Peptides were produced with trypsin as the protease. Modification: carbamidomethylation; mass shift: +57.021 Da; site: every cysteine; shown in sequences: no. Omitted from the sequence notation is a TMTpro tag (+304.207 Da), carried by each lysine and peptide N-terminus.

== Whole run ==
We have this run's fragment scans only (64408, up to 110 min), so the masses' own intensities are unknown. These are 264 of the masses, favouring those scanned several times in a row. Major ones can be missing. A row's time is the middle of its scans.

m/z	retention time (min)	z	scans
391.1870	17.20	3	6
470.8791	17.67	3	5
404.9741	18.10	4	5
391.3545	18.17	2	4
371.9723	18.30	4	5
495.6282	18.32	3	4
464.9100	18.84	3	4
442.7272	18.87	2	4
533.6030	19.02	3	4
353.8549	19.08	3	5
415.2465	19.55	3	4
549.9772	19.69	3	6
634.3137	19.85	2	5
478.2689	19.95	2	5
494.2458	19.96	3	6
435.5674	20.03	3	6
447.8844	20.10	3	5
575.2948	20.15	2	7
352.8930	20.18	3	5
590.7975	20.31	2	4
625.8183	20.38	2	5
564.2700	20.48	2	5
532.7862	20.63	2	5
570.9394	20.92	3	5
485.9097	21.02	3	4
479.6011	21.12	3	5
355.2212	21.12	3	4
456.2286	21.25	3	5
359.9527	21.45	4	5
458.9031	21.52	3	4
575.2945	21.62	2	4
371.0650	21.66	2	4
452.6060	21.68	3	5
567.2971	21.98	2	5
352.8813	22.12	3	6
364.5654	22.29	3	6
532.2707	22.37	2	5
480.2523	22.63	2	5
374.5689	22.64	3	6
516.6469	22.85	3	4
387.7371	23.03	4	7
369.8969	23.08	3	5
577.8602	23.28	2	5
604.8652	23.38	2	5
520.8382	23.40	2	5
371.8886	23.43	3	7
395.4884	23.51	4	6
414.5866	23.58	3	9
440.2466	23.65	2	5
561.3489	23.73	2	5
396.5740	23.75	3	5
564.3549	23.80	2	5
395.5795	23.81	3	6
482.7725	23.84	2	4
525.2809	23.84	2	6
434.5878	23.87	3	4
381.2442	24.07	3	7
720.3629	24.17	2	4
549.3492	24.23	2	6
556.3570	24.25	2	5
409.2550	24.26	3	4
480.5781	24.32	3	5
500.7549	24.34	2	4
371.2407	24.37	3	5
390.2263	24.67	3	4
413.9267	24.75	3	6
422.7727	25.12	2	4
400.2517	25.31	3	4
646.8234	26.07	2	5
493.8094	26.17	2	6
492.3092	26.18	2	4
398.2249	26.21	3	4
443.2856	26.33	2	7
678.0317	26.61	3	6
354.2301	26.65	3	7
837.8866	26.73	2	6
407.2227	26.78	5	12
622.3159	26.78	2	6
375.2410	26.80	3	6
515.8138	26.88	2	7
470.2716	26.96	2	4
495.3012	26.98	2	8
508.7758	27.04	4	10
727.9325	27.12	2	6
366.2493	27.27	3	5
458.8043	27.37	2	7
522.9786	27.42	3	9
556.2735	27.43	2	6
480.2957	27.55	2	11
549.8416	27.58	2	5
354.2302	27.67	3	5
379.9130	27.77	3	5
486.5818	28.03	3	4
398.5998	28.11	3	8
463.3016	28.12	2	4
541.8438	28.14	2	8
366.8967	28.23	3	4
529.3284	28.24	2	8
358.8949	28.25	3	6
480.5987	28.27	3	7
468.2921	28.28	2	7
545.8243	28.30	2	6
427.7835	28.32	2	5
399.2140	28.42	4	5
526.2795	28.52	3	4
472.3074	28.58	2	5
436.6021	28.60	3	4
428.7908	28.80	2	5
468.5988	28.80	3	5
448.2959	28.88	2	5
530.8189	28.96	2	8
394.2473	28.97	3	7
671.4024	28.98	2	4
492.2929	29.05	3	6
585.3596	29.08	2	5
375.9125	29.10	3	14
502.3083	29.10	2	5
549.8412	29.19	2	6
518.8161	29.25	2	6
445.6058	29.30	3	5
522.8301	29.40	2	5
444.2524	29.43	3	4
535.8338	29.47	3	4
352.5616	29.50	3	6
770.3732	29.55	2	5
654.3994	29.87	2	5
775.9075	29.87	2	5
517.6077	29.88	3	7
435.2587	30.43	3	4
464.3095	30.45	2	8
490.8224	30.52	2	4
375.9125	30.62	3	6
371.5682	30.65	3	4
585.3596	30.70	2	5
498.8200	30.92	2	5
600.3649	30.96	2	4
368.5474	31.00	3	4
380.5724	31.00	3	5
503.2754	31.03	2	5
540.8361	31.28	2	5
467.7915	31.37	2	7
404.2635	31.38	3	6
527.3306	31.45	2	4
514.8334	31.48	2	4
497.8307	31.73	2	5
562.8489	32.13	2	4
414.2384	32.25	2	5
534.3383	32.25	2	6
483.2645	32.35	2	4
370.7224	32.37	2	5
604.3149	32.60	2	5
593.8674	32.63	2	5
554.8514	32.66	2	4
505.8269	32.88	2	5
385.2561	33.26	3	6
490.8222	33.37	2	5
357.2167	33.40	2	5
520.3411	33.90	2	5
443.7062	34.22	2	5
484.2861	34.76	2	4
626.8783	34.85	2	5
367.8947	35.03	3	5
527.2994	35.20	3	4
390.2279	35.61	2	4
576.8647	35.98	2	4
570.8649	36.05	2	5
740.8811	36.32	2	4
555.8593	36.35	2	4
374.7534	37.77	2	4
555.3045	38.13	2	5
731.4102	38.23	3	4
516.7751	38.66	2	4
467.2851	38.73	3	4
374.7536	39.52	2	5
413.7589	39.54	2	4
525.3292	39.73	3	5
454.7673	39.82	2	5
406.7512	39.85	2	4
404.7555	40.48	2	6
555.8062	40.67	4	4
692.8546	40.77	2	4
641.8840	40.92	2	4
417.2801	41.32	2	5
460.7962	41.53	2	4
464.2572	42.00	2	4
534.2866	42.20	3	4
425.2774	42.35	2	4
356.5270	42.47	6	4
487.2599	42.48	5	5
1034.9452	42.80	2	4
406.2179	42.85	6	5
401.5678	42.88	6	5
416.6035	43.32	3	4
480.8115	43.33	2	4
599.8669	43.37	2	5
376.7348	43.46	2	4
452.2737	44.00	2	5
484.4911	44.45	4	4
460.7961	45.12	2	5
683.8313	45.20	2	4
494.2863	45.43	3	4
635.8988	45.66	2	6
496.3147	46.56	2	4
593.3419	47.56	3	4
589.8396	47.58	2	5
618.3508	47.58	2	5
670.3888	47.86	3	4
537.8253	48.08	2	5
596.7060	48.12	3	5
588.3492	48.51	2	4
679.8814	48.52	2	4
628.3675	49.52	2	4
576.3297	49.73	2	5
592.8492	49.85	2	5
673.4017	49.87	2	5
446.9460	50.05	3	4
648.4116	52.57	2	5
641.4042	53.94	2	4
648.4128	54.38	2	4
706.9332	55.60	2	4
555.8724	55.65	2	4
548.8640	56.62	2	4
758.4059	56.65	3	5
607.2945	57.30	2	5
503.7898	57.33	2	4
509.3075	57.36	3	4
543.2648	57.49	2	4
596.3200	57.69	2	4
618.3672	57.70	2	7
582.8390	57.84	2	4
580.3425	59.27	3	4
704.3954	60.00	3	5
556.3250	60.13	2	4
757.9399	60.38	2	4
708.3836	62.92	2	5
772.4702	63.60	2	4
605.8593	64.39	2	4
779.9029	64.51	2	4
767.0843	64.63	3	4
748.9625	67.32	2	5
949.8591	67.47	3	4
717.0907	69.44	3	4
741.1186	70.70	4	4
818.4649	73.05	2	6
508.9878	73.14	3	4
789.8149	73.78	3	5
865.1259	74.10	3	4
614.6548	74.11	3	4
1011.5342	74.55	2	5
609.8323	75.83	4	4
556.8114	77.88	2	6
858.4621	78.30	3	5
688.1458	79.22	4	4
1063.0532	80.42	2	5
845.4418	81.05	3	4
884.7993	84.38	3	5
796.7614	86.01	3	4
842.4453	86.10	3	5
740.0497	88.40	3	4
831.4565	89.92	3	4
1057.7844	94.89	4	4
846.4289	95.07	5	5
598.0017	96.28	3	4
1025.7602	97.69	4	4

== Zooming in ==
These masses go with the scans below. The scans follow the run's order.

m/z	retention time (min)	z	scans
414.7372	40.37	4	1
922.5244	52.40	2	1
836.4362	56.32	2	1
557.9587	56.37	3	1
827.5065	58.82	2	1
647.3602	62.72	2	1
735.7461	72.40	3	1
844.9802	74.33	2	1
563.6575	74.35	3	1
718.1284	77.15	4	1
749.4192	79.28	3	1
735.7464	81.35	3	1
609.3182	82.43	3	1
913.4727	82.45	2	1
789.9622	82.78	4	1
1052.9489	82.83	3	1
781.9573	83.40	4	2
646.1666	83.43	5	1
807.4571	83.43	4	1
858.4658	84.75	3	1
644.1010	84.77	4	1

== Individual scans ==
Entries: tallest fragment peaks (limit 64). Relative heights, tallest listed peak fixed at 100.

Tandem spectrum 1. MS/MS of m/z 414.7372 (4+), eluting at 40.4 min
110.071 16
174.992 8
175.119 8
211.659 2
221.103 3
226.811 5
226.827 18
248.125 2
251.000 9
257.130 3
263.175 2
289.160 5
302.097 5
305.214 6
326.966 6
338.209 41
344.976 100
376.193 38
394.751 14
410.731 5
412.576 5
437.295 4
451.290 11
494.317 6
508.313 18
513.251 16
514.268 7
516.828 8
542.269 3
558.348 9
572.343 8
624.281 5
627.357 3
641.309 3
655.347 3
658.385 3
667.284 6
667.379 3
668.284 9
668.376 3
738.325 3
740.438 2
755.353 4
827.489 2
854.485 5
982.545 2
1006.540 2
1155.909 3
Assignments: [(110.07, "immonium H"), (175.12, "y1"), (248.13, "y4-18^2"), (257.13, "y4^2"), (289.16, "y2"), (305.21, "cleaved tag"), (338.21, "b3^2"), (376.19, "y3"), (394.75, "b4^2"), (451.29, "b5^2"), (508.31, "b6^2"), (513.25, "y4"), (572.34, "b7^2"), (624.28, "y5-17"), (641.31, "y5"), (658.39, "b3-17"), (738.33, "y6-17"), (755.35, "y6")]
Top hit: RVDLLNQHSNR
Conf.: 99%

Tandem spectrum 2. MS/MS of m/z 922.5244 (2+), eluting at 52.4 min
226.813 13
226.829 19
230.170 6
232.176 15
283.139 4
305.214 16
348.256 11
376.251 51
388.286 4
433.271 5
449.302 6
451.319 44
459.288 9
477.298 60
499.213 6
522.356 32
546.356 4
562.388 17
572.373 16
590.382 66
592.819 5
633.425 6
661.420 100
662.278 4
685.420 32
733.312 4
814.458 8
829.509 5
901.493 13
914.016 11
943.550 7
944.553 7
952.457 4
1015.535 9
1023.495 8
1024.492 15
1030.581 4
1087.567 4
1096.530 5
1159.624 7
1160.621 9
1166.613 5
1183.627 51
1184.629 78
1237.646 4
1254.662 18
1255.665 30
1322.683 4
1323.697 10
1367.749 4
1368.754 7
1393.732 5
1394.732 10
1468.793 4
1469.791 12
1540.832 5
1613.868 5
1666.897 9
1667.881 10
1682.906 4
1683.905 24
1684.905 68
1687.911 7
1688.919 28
Assignments: [(283.14, "PAN internal"), (305.21, "cleaved tag"), (348.26, "a1"), (376.25, "b1"), (449.30, "a2"), (451.32, "y1"), (459.29, "b2-18"), (477.30, "b2"), (499.21, "PANSE internal"), (522.36, "y2"), (562.39, "a3"), (572.37, "b3-18"), (590.38, "b3"), (633.43, "a4"), (661.42, "b4"), (662.28, "PANSEY internal"), (685.42, "y3"), (814.46, "y4"), (829.51, "b6"), (901.49, "y5"), (914.02, "precursor-17^2"), (943.55, "b7"), (944.55, "b7 iso1"), (1015.54, "y6"), (1030.58, "b8"), (1159.62, "b9"), (1160.62, "b9 iso1"), (1183.63, "y8"), (1237.65, "y9-17"), (1254.66, "y9"), (1322.68, "b10"), (1367.75, "y10"), (1393.73, "b11"), (1468.79, "y11")]
Top hit: ATIAPANSEYAK
Conf.: 99%

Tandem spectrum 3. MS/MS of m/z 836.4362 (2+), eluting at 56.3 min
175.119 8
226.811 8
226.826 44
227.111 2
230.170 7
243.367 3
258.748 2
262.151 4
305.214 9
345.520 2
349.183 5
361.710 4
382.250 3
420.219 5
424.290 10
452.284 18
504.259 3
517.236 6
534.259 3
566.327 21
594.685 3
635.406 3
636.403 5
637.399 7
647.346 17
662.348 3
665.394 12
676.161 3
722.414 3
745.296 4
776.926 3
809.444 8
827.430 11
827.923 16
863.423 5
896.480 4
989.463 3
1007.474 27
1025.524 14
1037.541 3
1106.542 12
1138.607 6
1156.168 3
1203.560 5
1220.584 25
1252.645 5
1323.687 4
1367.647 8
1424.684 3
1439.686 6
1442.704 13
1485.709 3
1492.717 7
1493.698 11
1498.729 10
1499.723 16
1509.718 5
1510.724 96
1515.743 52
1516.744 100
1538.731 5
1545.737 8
Assignments: [(175.12, "y1"), (262.15, "y2"), (305.21, "cleaved tag"), (349.18, "y3"), (420.22, "y4"), (424.29, "a1"), (452.28, "b1"), (517.24, "y5-17"), (534.26, "y5"), (566.33, "b2"), (637.40, "a3"), (647.35, "y6"), (665.39, "b3"), (722.41, "b4"), (809.44, "b5"), (827.43, "precursor-18^2"), (827.92, "precursor-17^2"), (863.42, "y8"), (896.48, "b6"), (989.46, "y10-18"), (1007.47, "y10"), (1025.52, "b7"), (1106.54, "y11"), (1138.61, "b8"), (1203.56, "y12-17"), (1220.58, "y12"), (1252.65, "b9"), (1323.69, "b10")]
Top hit: FNVGSSELNASSR
Conf.: 99%

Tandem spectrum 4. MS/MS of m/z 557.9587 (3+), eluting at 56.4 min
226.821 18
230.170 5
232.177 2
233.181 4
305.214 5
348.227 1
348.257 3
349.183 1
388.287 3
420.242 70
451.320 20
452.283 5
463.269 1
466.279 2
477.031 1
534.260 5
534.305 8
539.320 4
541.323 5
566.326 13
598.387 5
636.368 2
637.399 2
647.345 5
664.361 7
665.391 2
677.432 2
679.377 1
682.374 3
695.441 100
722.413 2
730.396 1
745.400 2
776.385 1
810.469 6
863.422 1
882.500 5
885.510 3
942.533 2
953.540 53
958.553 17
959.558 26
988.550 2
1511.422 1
Same neutral mass as scan 3, in a different charge state and at about the same time. Recurring here: that scan's b1, b2, b3, b4, y3, y5, y6 and y8.
Assignments: [(305.21, "cleaved tag"), (349.18, "y3"), (452.28, "b1"), (534.26, "y5"), (566.33, "b2"), (637.40, "a3"), (647.35, "y6"), (665.39, "b3"), (722.41, "b4"), (776.39, "y7"), (863.42, "y8")]
Top hit: FNVGSSELNASSR
Conf.: 90%

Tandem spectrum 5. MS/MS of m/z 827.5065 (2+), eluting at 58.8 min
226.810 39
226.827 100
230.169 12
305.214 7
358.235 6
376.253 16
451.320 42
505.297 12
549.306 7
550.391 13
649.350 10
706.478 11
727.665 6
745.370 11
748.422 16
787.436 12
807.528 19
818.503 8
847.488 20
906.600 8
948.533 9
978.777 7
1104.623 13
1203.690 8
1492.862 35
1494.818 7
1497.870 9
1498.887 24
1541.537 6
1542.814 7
Assignments: [(305.21, "cleaved tag"), (376.25, "b1"), (451.32, "y1"), (505.30, "b2"), (550.39, "y2"), (649.35, "b4"), (706.48, "y4"), (748.42, "b5"), (807.53, "y5"), (818.50, "precursor-18^2"), (847.49, "b6"), (906.60, "y6"), (948.53, "b7"), (1104.62, "b9"), (1203.69, "b10")]
Top hit: AEGSVVTGVVK
Conf.: 99%

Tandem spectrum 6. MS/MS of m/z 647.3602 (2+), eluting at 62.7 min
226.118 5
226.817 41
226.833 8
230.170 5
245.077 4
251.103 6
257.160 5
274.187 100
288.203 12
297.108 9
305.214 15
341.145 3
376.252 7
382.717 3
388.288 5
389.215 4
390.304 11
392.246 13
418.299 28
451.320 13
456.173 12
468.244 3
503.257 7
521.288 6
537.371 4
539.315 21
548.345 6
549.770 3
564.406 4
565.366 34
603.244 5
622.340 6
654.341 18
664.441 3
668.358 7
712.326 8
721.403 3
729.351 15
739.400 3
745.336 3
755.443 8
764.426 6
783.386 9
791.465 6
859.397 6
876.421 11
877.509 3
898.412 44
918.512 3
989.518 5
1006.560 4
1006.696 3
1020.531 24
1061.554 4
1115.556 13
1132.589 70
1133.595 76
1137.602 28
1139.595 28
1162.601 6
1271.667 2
Assignments: [(257.16, "y2-17"), (274.19, "y2"), (305.21, "cleaved tag"), (341.15, "PEN internal"), (389.22, "y3"), (390.30, "a1"), (418.30, "b1"), (456.17, "PEND internal"), (503.26, "y4"), (537.37, "a2"), (565.37, "b2"), (712.33, "y6-17"), (729.35, "y6"), (791.47, "b4"), (859.40, "y7-17"), (876.42, "y7"), (1020.53, "b6")]
Top hit: LFPENDVR
Conf.: 99%

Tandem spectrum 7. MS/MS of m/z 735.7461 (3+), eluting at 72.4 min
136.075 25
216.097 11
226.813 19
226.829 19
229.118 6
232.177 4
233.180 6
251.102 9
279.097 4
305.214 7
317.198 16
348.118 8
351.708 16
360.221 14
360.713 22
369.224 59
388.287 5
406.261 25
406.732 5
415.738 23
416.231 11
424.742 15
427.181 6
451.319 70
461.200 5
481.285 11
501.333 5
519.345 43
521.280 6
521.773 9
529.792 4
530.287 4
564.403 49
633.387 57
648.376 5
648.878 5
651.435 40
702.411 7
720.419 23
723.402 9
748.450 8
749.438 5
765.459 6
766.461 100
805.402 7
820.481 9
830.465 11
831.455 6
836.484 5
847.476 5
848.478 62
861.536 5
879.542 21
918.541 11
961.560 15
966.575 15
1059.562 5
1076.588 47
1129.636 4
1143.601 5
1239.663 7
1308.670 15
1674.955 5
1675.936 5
Assignments: [(136.08, "immonium Y"), (216.10, "SQ internal"), (229.12, "LD internal"), (251.10, "YS internal"), (279.10, "DY internal"), (305.21, "cleaved tag"), (406.26, "b1"), (451.32, "y1"), (501.33, "b2-18"), (519.35, "b2"), (564.40, "y2"), (633.39, "b3"), (651.44, "y3"), (702.41, "b4-18"), (720.42, "b4"), (748.45, "y4-18"), (749.44, "y4-17"), (766.46, "y4"), (820.48, "a5"), (830.47, "b5-18"), (831.46, "b5-17"), (848.48, "b5"), (861.54, "y5-18"), (879.54, "y5"), (961.56, "b6"), (966.58, "y6"), (1059.56, "b7-17"), (1076.59, "b7"), (1129.64, "y7"), (1308.67, "b9-18")]
Top hit: TINSQLDYSLN(deam)SLK
Conf.: 99%

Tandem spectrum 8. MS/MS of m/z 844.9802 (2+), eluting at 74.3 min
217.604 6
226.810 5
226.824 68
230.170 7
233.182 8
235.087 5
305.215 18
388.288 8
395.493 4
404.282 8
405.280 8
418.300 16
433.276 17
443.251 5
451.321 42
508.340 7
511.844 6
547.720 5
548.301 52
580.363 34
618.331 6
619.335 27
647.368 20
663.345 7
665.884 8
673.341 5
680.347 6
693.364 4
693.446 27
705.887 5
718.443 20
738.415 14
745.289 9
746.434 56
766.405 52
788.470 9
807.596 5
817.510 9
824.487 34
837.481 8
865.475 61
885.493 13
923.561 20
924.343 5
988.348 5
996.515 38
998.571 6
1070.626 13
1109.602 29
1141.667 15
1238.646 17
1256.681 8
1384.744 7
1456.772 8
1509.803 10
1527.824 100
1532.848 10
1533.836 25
Assignments: [(305.22, "cleaved tag"), (405.28, "a1"), (433.28, "b1"), (451.32, "y1"), (548.30, "b2"), (580.36, "y2"), (619.34, "b3"), (693.45, "y3"), (738.42, "a4"), (766.41, "b4"), (824.49, "y4"), (837.48, "a5"), (865.48, "b5"), (923.56, "y5"), (996.52, "b6"), (1070.63, "y6"), (1109.60, "b7"), (1141.67, "y7"), (1238.65, "b8"), (1256.68, "y8")]
Top hit: QDAFVMIEK
Conf.: 99%

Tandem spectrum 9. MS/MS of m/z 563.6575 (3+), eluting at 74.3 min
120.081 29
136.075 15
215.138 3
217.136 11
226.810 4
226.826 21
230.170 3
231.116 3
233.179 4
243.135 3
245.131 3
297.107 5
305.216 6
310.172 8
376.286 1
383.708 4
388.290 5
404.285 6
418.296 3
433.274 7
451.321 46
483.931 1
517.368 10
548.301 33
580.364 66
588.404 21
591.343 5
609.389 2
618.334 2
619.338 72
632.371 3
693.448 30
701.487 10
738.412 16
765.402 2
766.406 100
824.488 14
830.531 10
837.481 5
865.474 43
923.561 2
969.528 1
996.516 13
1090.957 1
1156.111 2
Same neutral mass as scan 8, at another charge and at about the same time. Shared peaks include scan 8's b4, b5, b6, y1, y2, y3, y4 and y5.
Assignments: [(120.08, "immonium F"), (215.14, "IE-28 internal"), (217.14, "MI-28 internal"), (231.12, "VM internal"), (243.14, "IE internal"), (245.13, "MI internal"), (305.22, "cleaved tag"), (433.27, "b1"), (451.32, "y1"), (548.30, "b2"), (580.36, "y2"), (591.34, "a3"), (619.34, "b3"), (693.45, "y3"), (738.41, "a4"), (766.41, "b4"), (824.49, "y4"), (837.48, "a5"), (865.47, "b5"), (923.56, "y5"), (996.52, "b6")]
Top hit: QDAFVMIEK
Conf.: 99%

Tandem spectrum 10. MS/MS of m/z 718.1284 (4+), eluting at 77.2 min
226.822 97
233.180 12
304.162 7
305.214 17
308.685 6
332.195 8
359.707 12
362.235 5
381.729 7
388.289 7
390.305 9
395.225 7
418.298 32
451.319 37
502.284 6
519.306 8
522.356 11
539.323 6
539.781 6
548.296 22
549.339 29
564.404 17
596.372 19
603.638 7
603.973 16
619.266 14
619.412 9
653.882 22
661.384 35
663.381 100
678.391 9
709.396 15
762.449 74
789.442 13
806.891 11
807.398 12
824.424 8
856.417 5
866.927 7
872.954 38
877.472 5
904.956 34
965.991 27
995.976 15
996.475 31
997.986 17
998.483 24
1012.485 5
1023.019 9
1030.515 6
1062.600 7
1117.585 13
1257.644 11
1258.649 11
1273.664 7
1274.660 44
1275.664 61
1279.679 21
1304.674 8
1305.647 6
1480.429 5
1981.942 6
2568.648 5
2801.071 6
Assignments: [(304.16, "y2"), (305.21, "cleaved tag"), (390.31, "a1"), (418.30, "b1"), (549.34, "b2"), (603.64, "y13^3"), (619.27, "y5"), (663.38, "b3"), (762.45, "b4"), (806.89, "y11^2"), (807.40, "y11^2 iso1"), (872.95, "y13-64^2"), (904.96, "y13^2"), (965.99, "y15-64^2"), (997.99, "y15^2"), (998.48, "y15^2 iso1"), (1274.66, "b18-18^2")]
Top hit: IMNVLGEPVDM(ox)KGEIGEEER
Conf.: 99%

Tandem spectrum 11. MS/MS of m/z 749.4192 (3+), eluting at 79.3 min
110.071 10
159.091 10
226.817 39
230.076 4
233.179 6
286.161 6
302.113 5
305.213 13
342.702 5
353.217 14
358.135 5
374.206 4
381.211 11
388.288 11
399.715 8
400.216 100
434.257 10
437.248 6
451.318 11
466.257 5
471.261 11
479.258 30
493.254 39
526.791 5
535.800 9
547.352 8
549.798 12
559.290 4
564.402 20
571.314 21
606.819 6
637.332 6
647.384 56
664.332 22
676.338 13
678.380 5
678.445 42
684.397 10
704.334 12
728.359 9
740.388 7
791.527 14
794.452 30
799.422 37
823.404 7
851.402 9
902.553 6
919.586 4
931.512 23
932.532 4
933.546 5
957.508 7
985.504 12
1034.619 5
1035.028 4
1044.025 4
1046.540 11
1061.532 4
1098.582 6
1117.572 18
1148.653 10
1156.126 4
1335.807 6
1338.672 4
Assignments: [(110.07, "immonium H"), (159.09, "immonium W"), (230.08, "ND internal"), (286.16, "b2^2"), (302.11, "DW internal"), (305.21, "cleaved tag"), (342.70, "b3^2"), (358.14, "NDQ internal"), (400.22, "b4^2"), (434.26, "b1"), (493.25, "b5^2"), (547.35, "NK internal"), (549.80, "b6^2"), (564.40, "y2"), (571.31, "b2"), (606.82, "b7^2"), (664.33, "b8^2"), (678.45, "y3"), (684.40, "b3"), (728.36, "b9^2"), (791.53, "y4"), (799.42, "b4"), (902.55, "y5-17"), (919.59, "y5"), (957.51, "a5"), (985.50, "b5"), (1034.62, "y6"), (1098.58, "b6"), (1148.65, "y7")]
Top hit: EHLDWINDQINKL
Conf.: 99%

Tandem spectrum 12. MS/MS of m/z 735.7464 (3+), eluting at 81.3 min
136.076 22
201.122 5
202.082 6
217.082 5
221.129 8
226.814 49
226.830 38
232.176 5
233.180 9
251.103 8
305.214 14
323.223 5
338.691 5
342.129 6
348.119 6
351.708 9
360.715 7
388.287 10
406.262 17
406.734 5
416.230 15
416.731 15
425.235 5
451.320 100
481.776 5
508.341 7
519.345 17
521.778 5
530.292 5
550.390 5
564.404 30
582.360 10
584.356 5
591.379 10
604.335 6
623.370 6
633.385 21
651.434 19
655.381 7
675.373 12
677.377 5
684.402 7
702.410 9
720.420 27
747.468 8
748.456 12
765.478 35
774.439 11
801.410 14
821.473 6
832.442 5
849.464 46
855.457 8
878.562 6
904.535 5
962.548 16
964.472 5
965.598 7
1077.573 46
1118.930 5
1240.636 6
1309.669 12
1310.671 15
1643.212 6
The same precursor as scan 7, but 9 min later. A modification may sit on another residue here, which would move the fragments between the two sites. Recurring here: scan 7's b1, b2, b3, b4, y1, y2 and y3.
Assignments: [(136.08, "immonium Y"), (201.12, "SL internal"), (202.08, "NS internal"), (217.08, "SQ(deam) internal"), (251.10, "YS internal"), (305.21, "cleaved tag"), (406.26, "b1"), (451.32, "y1"), (519.35, "b2"), (564.40, "y2"), (633.39, "b3"), (651.43, "y3"), (702.41, "b4-18"), (720.42, "b4"), (747.47, "y4-18"), (748.46, "y4-17"), (765.48, "y4"), (821.47, "a5"), (832.44, "b5-17"), (849.46, "b5"), (878.56, "y5"), (962.55, "b6"), (965.60, "y6"), (1077.57, "b7"), (1240.64, "b8"), (1309.67, "b9-18"), (1310.67, "b9-18 iso1")]
Top hit: TINSQ(deam)LDYSLNSLK
Conf.: 99%

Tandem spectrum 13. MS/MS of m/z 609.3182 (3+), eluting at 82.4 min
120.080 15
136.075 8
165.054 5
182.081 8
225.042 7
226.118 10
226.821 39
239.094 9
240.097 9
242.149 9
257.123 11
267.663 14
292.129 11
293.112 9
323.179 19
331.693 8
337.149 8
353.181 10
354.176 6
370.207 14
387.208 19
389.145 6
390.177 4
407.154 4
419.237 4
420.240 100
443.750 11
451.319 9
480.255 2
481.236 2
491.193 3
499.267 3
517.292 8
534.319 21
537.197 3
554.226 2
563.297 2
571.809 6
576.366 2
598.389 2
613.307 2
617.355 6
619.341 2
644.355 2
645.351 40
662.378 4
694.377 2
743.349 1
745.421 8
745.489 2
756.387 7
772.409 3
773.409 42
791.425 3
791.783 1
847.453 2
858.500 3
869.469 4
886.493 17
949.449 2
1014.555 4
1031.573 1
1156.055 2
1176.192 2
Assignments: [(120.08, "immonium F"), (136.08, "immonium Y"), (182.08, "y1"), (226.12, "PQ internal"), (242.15, "QI internal"), (257.12, "QQ internal"), (292.13, "y2-18"), (293.11, "y2-17"), (354.18, "PQQ internal"), (370.21, "QQI internal"), (390.18, "FNQ internal"), (407.15, "y3-17"), (420.24, "b1"), (517.29, "b2"), (554.23, "y4-17"), (617.36, "a3"), (645.35, "b3"), (756.39, "b4-17"), (773.41, "b4"), (858.50, "a5"), (869.47, "b5-17"), (886.49, "b5"), (1014.56, "b6")]
Top hit: DPQQIQQIFNQY
Conf.: 99%

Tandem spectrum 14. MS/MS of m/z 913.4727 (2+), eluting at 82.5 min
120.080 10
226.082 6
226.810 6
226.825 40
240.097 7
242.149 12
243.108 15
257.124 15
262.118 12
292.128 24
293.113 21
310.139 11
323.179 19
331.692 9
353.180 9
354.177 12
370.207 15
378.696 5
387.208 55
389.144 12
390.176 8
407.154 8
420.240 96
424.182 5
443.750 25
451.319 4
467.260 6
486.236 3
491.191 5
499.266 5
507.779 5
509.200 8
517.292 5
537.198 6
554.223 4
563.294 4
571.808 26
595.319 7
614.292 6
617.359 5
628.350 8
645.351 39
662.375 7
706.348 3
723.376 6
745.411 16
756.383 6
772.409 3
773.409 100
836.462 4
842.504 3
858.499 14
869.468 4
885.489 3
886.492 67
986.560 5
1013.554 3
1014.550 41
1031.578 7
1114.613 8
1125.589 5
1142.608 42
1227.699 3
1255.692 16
The same neutral mass as scan 13, at another charge and at about the same time. Recurring here: scan 13's b1, b2, b3, b4, b5 and b6.
Assignments: [(120.08, "immonium F"), (242.15, "QI internal"), (243.11, "NQ internal"), (257.12, "QQ internal"), (262.12, "FN internal"), (292.13, "y2-18"), (293.11, "y2-17"), (310.14, "y2"), (354.18, "PQQ internal"), (370.21, "QQI internal"), (390.18, "FNQ internal"), (407.15, "y3-17"), (420.24, "b1"), (424.18, "y3"), (467.26, "PQQI internal"), (517.29, "b2"), (554.22, "y4-17"), (595.32, "PQQIQ internal"), (617.36, "a3"), (645.35, "b3"), (723.38, "PQQIQQ internal"), (745.41, "a4"), (756.38, "b4-17"), (773.41, "b4"), (858.50, "a5"), (869.47, "b5-17"), (886.49, "b5"), (986.56, "a6"), (1014.55, "b6"), (1114.61, "a7"), (1125.59, "b7-17"), (1142.61, "b7"), (1227.70, "a8"), (1255.69, "b8")]
Top hit: DPQQIQQIFNQY
Conf.: 99%

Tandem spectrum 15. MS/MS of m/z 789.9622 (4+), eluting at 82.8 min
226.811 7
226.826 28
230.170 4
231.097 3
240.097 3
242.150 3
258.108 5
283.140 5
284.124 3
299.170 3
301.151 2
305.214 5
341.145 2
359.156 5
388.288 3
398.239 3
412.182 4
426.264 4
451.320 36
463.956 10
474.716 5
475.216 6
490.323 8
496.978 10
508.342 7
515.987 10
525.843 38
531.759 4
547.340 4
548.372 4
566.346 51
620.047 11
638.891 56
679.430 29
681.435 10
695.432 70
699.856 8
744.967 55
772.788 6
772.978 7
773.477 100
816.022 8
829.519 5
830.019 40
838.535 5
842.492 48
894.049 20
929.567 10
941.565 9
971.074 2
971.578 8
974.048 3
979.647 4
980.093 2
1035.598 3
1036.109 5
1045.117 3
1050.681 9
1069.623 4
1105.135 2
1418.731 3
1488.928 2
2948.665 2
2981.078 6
Assignments: [(231.10, "TE internal"), (240.10, "EQ-18 internal"), (242.15, "LQ internal"), (258.11, "EQ internal"), (283.14, "QAT-18 internal"), (299.17, "GLQ internal"), (301.15, "QAT internal"), (305.21, "cleaved tag"), (341.15, "TEQ-18 internal"), (359.16, "TEQ internal"), (398.24, "VGLQ internal"), (451.32, "y1"), (490.32, "b3^2"), (525.84, "b4^2"), (566.35, "y2"), (638.89, "b6^2"), (679.43, "y3"), (695.43, "b7^2"), (744.97, "b8^2"), (773.48, "b9^2"), (830.02, "b10^2"), (842.49, "y4"), (894.05, "b11^2"), (929.57, "b12^2"), (941.57, "y5"), (971.58, "b13-17^2"), (979.65, "b3"), (980.09, "b13^2"), (1035.60, "b14-18^2"), (1050.68, "b4"), (1069.62, "y6"), (1488.93, "b8")]
Top hit: EKIAPEIVGLQATEQVYIDK
Conf.: 98%

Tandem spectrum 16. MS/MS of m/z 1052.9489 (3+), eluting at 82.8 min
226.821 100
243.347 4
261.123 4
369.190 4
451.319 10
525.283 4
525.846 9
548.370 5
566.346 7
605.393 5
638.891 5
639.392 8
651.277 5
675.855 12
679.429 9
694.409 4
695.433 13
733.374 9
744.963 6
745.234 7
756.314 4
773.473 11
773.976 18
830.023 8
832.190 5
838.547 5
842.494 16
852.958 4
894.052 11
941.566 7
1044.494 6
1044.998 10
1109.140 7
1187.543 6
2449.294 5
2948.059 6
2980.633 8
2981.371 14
Same neutral mass as scan 15, in a different charge state and at about the same time. The peaks in common include that scan's b9^2, b10^2, b11^2, y1, y2, y3, y4 and y5.
Assignments: [(451.32, "y1"), (525.85, "b4^2"), (566.35, "y2"), (638.89, "b6^2"), (679.43, "y3"), (695.43, "b7^2"), (744.96, "b8^2"), (773.47, "b9^2"), (773.98, "b9^2 iso1"), (830.02, "b10^2"), (842.49, "y4"), (894.05, "b11^2"), (941.57, "y5")]
Top hit: EKIAPEIVGLQATEQVYIDK
Conf.: 99%

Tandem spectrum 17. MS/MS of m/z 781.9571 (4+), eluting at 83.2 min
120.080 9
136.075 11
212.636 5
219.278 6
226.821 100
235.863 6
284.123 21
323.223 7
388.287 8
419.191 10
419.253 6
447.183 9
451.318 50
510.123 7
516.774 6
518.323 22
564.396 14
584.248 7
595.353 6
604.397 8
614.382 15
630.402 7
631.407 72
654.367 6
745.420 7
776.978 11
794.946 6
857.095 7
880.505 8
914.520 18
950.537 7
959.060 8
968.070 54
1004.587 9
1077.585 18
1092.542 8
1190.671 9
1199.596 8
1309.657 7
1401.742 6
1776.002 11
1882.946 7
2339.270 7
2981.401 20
Assignments: [(136.08, "immonium Y"), (284.12, "PGE internal"), (419.25, "b2"), (447.18, "PGEY internal"), (451.32, "y1"), (518.32, "b3"), (564.40, "y2"), (631.41, "b4"), (776.98, "y8^2"), (914.52, "b7"), (950.54, "y5"), (959.06, "y12-18^2"), (968.07, "y12^2"), (1077.59, "b8"), (1190.67, "b9")]
Top hit: GGVIPGEYIPAVDKGIQEQ(deam)LK
Conf.: 55%
Other candidates: GGVIPGEYIPAVDKGIQ(deam)EQLK (confidence 45%)

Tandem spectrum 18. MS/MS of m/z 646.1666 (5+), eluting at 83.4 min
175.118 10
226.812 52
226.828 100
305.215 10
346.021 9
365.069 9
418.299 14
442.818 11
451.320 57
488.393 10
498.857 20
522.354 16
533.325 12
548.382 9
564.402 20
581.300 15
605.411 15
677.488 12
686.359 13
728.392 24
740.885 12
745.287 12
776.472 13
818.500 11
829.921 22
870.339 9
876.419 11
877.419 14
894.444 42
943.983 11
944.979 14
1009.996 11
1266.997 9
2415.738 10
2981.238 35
Assignments: [(305.22, "cleaved tag"), (451.32, "y1"), (498.86, "y3^2"), (548.38, "y4^2"), (581.30, "b7^2"), (605.41, "y5^2"), (686.36, "b9^2"), (776.47, "y8-17^2"), (829.92, "b12^2"), (894.44, "b13^2"), (943.98, "b14^2")]
Top hit: EIDMRPDPITADEVMNVIKK
Conf.: 90%

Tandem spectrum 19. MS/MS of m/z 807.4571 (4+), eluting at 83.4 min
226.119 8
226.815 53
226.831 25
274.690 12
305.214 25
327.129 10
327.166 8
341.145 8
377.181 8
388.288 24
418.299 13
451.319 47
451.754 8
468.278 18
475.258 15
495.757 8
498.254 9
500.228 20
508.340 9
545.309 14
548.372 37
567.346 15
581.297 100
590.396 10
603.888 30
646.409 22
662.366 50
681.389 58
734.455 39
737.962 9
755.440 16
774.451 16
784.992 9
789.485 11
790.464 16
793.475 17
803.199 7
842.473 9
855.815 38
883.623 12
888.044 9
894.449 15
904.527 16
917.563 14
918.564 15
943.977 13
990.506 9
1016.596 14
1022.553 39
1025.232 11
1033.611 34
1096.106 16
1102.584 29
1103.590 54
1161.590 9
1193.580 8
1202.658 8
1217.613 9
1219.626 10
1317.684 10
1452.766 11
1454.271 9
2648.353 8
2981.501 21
The same neutral mass as scan 18, in a different charge state and at about the same time. Shared peaks include scan 18's b7^2, b13^2, b14^2 and y1.
Assignments: [(305.21, "cleaved tag"), (451.32, "y1"), (475.26, "b5^2"), (498.25, "PITAD internal"), (500.23, "DMRP internal"), (581.30, "b7^2"), (662.37, "b3"), (784.99, "y8^2"), (803.20, "precursor-17^4"), (855.82, "y17^3"), (883.62, "y2"), (894.45, "b13^2"), (943.98, "b14^2"), (1033.61, "y13^2"), (1161.59, "b7")]
Top hit: EIDMRPDPITADEVMNVIKK
Conf.: 90%

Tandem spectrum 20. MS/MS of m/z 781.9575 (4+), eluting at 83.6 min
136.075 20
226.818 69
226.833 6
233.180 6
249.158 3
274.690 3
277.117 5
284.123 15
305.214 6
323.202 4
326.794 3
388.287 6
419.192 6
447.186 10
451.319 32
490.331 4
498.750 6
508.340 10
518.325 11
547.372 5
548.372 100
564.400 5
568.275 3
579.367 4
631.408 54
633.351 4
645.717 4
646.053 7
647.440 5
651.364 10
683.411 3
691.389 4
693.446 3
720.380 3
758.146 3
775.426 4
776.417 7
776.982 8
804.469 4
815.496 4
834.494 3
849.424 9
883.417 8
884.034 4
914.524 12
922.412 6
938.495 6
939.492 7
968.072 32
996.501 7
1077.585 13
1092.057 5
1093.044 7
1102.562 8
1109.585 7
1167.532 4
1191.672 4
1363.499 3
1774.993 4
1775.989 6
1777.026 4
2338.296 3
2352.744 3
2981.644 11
Assignments: [(136.08, "immonium Y"), (284.12, "PGE internal"), (305.21, "cleaved tag"), (447.19, "PGEY internal"), (451.32, "y1"), (490.33, "a3"), (518.33, "b3"), (547.37, "y2-17"), (564.40, "y2"), (631.41, "b4"), (645.72, "y12^3"), (646.05, "y12^3 iso1"), (683.41, "y13^3"), (693.45, "y3"), (776.98, "y8^2"), (815.50, "PAVDK internal"), (834.49, "y9^2"), (884.03, "y10^2"), (914.52, "b7"), (968.07, "y12^2"), (1077.59, "b8")]
Top hit: GGVIPGEYIPAVDKGIQEQ(deam)LK
Conf.: 98%

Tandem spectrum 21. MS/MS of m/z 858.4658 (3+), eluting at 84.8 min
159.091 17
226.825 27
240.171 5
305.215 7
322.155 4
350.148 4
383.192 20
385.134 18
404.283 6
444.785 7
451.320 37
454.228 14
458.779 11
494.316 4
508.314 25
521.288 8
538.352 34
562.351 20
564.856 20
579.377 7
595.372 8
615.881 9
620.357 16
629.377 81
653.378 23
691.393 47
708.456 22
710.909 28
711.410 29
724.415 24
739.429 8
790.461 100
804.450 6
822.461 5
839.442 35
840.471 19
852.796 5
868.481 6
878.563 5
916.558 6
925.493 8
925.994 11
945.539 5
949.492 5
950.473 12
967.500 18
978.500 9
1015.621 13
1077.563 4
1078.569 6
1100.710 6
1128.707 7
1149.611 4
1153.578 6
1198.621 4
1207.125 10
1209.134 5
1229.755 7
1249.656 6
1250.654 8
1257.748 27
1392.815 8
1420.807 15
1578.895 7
Assignments: [(159.09, "immonium W"), (305.22, "cleaved tag"), (322.16, "YW-28 internal"), (350.15, "YW internal"), (451.32, "y1"), (458.78, "b5^2"), (508.31, "b6^2"), (538.35, "y2"), (564.86, "b7^2"), (629.38, "b8^2"), (653.38, "y3"), (710.91, "b9^2"), (711.41, "b9^2 iso1"), (724.42, "y4"), (839.44, "y5"), (852.80, "precursor-17^3"), (916.56, "b5"), (925.49, "b12^2"), (925.99, "b12^2 iso1"), (949.49, "y6-18"), (950.47, "y6-17"), (967.50, "y6"), (1015.62, "b6"), (1100.71, "a7"), (1128.71, "b7"), (1153.58, "y7"), (1229.76, "a8"), (1257.75, "b8"), (1392.82, "a9"), (1420.81, "b9")]
Top hit: RIENVVLEYWQDADSK
Conf.: 99%
Another precursor seems to contribute: VTFSTPDGDVTAVNDLNFSLR/3 at m/z 858.11, with b4 739.43, y8 978.50, y9 1077.56, y11 1249.66

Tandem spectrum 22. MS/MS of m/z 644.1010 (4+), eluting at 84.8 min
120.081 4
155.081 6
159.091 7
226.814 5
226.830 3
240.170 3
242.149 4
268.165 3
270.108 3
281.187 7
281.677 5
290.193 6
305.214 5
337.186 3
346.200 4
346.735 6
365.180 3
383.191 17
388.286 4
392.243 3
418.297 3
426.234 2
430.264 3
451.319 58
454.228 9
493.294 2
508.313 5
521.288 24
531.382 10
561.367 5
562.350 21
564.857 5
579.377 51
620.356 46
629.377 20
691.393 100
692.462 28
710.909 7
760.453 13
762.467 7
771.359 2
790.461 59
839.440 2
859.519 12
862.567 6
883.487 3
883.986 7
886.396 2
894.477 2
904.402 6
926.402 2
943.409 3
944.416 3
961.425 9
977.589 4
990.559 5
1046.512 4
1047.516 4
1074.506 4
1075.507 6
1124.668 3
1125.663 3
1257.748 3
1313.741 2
Same neutral mass as scan 21, at another charge and at about the same time. Recurring here: that scan's b6^2, b7^2, b8, b8^2, b9^2, y1 and y5.
Assignments: [(159.09, "immonium W"), (305.21, "cleaved tag"), (451.32, "y1"), (508.31, "b6^2"), (564.86, "b7^2"), (629.38, "b8^2"), (710.91, "b9^2"), (839.44, "y5"), (1257.75, "b8")]
Top hit: RIENVVLEYWQDADSK
Conf.: 90%

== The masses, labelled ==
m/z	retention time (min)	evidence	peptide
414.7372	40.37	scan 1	RVDLLNQHSNR
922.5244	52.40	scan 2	ATIAPANSEYAK
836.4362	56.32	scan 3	FNVGSSELNASSR
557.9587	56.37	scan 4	FNVGSSELNASSR
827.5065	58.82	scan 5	AEGSVVTGVVK
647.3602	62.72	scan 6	LFPENDVR
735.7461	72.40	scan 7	TINSQLDYSLN(deam)SLK
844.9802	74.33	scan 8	QDAFVMIEK
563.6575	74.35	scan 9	QDAFVMIEK
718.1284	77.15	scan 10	IMNVLGEPVDM(ox)KGEIGEEER
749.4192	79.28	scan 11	EHLDWINDQINKL
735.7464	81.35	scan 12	TINSQ(deam)LDYSLNSLK
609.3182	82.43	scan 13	DPQQIQQIFNQY
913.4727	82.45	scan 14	DPQQIQQIFNQY
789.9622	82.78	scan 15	EKIAPEIVGLQATEQVYIDK
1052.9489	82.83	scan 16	EKIAPEIVGLQATEQVYIDK
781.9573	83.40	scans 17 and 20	GGVIPGEYIPAVDKGIQEQ(deam)LK
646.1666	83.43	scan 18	EIDMRPDPITADEVMNVIKK
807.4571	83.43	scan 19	EIDMRPDPITADEVMNVIKK
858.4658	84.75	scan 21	RIENVVLEYWQDADSK
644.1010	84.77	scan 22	RIENVVLEYWQDADSK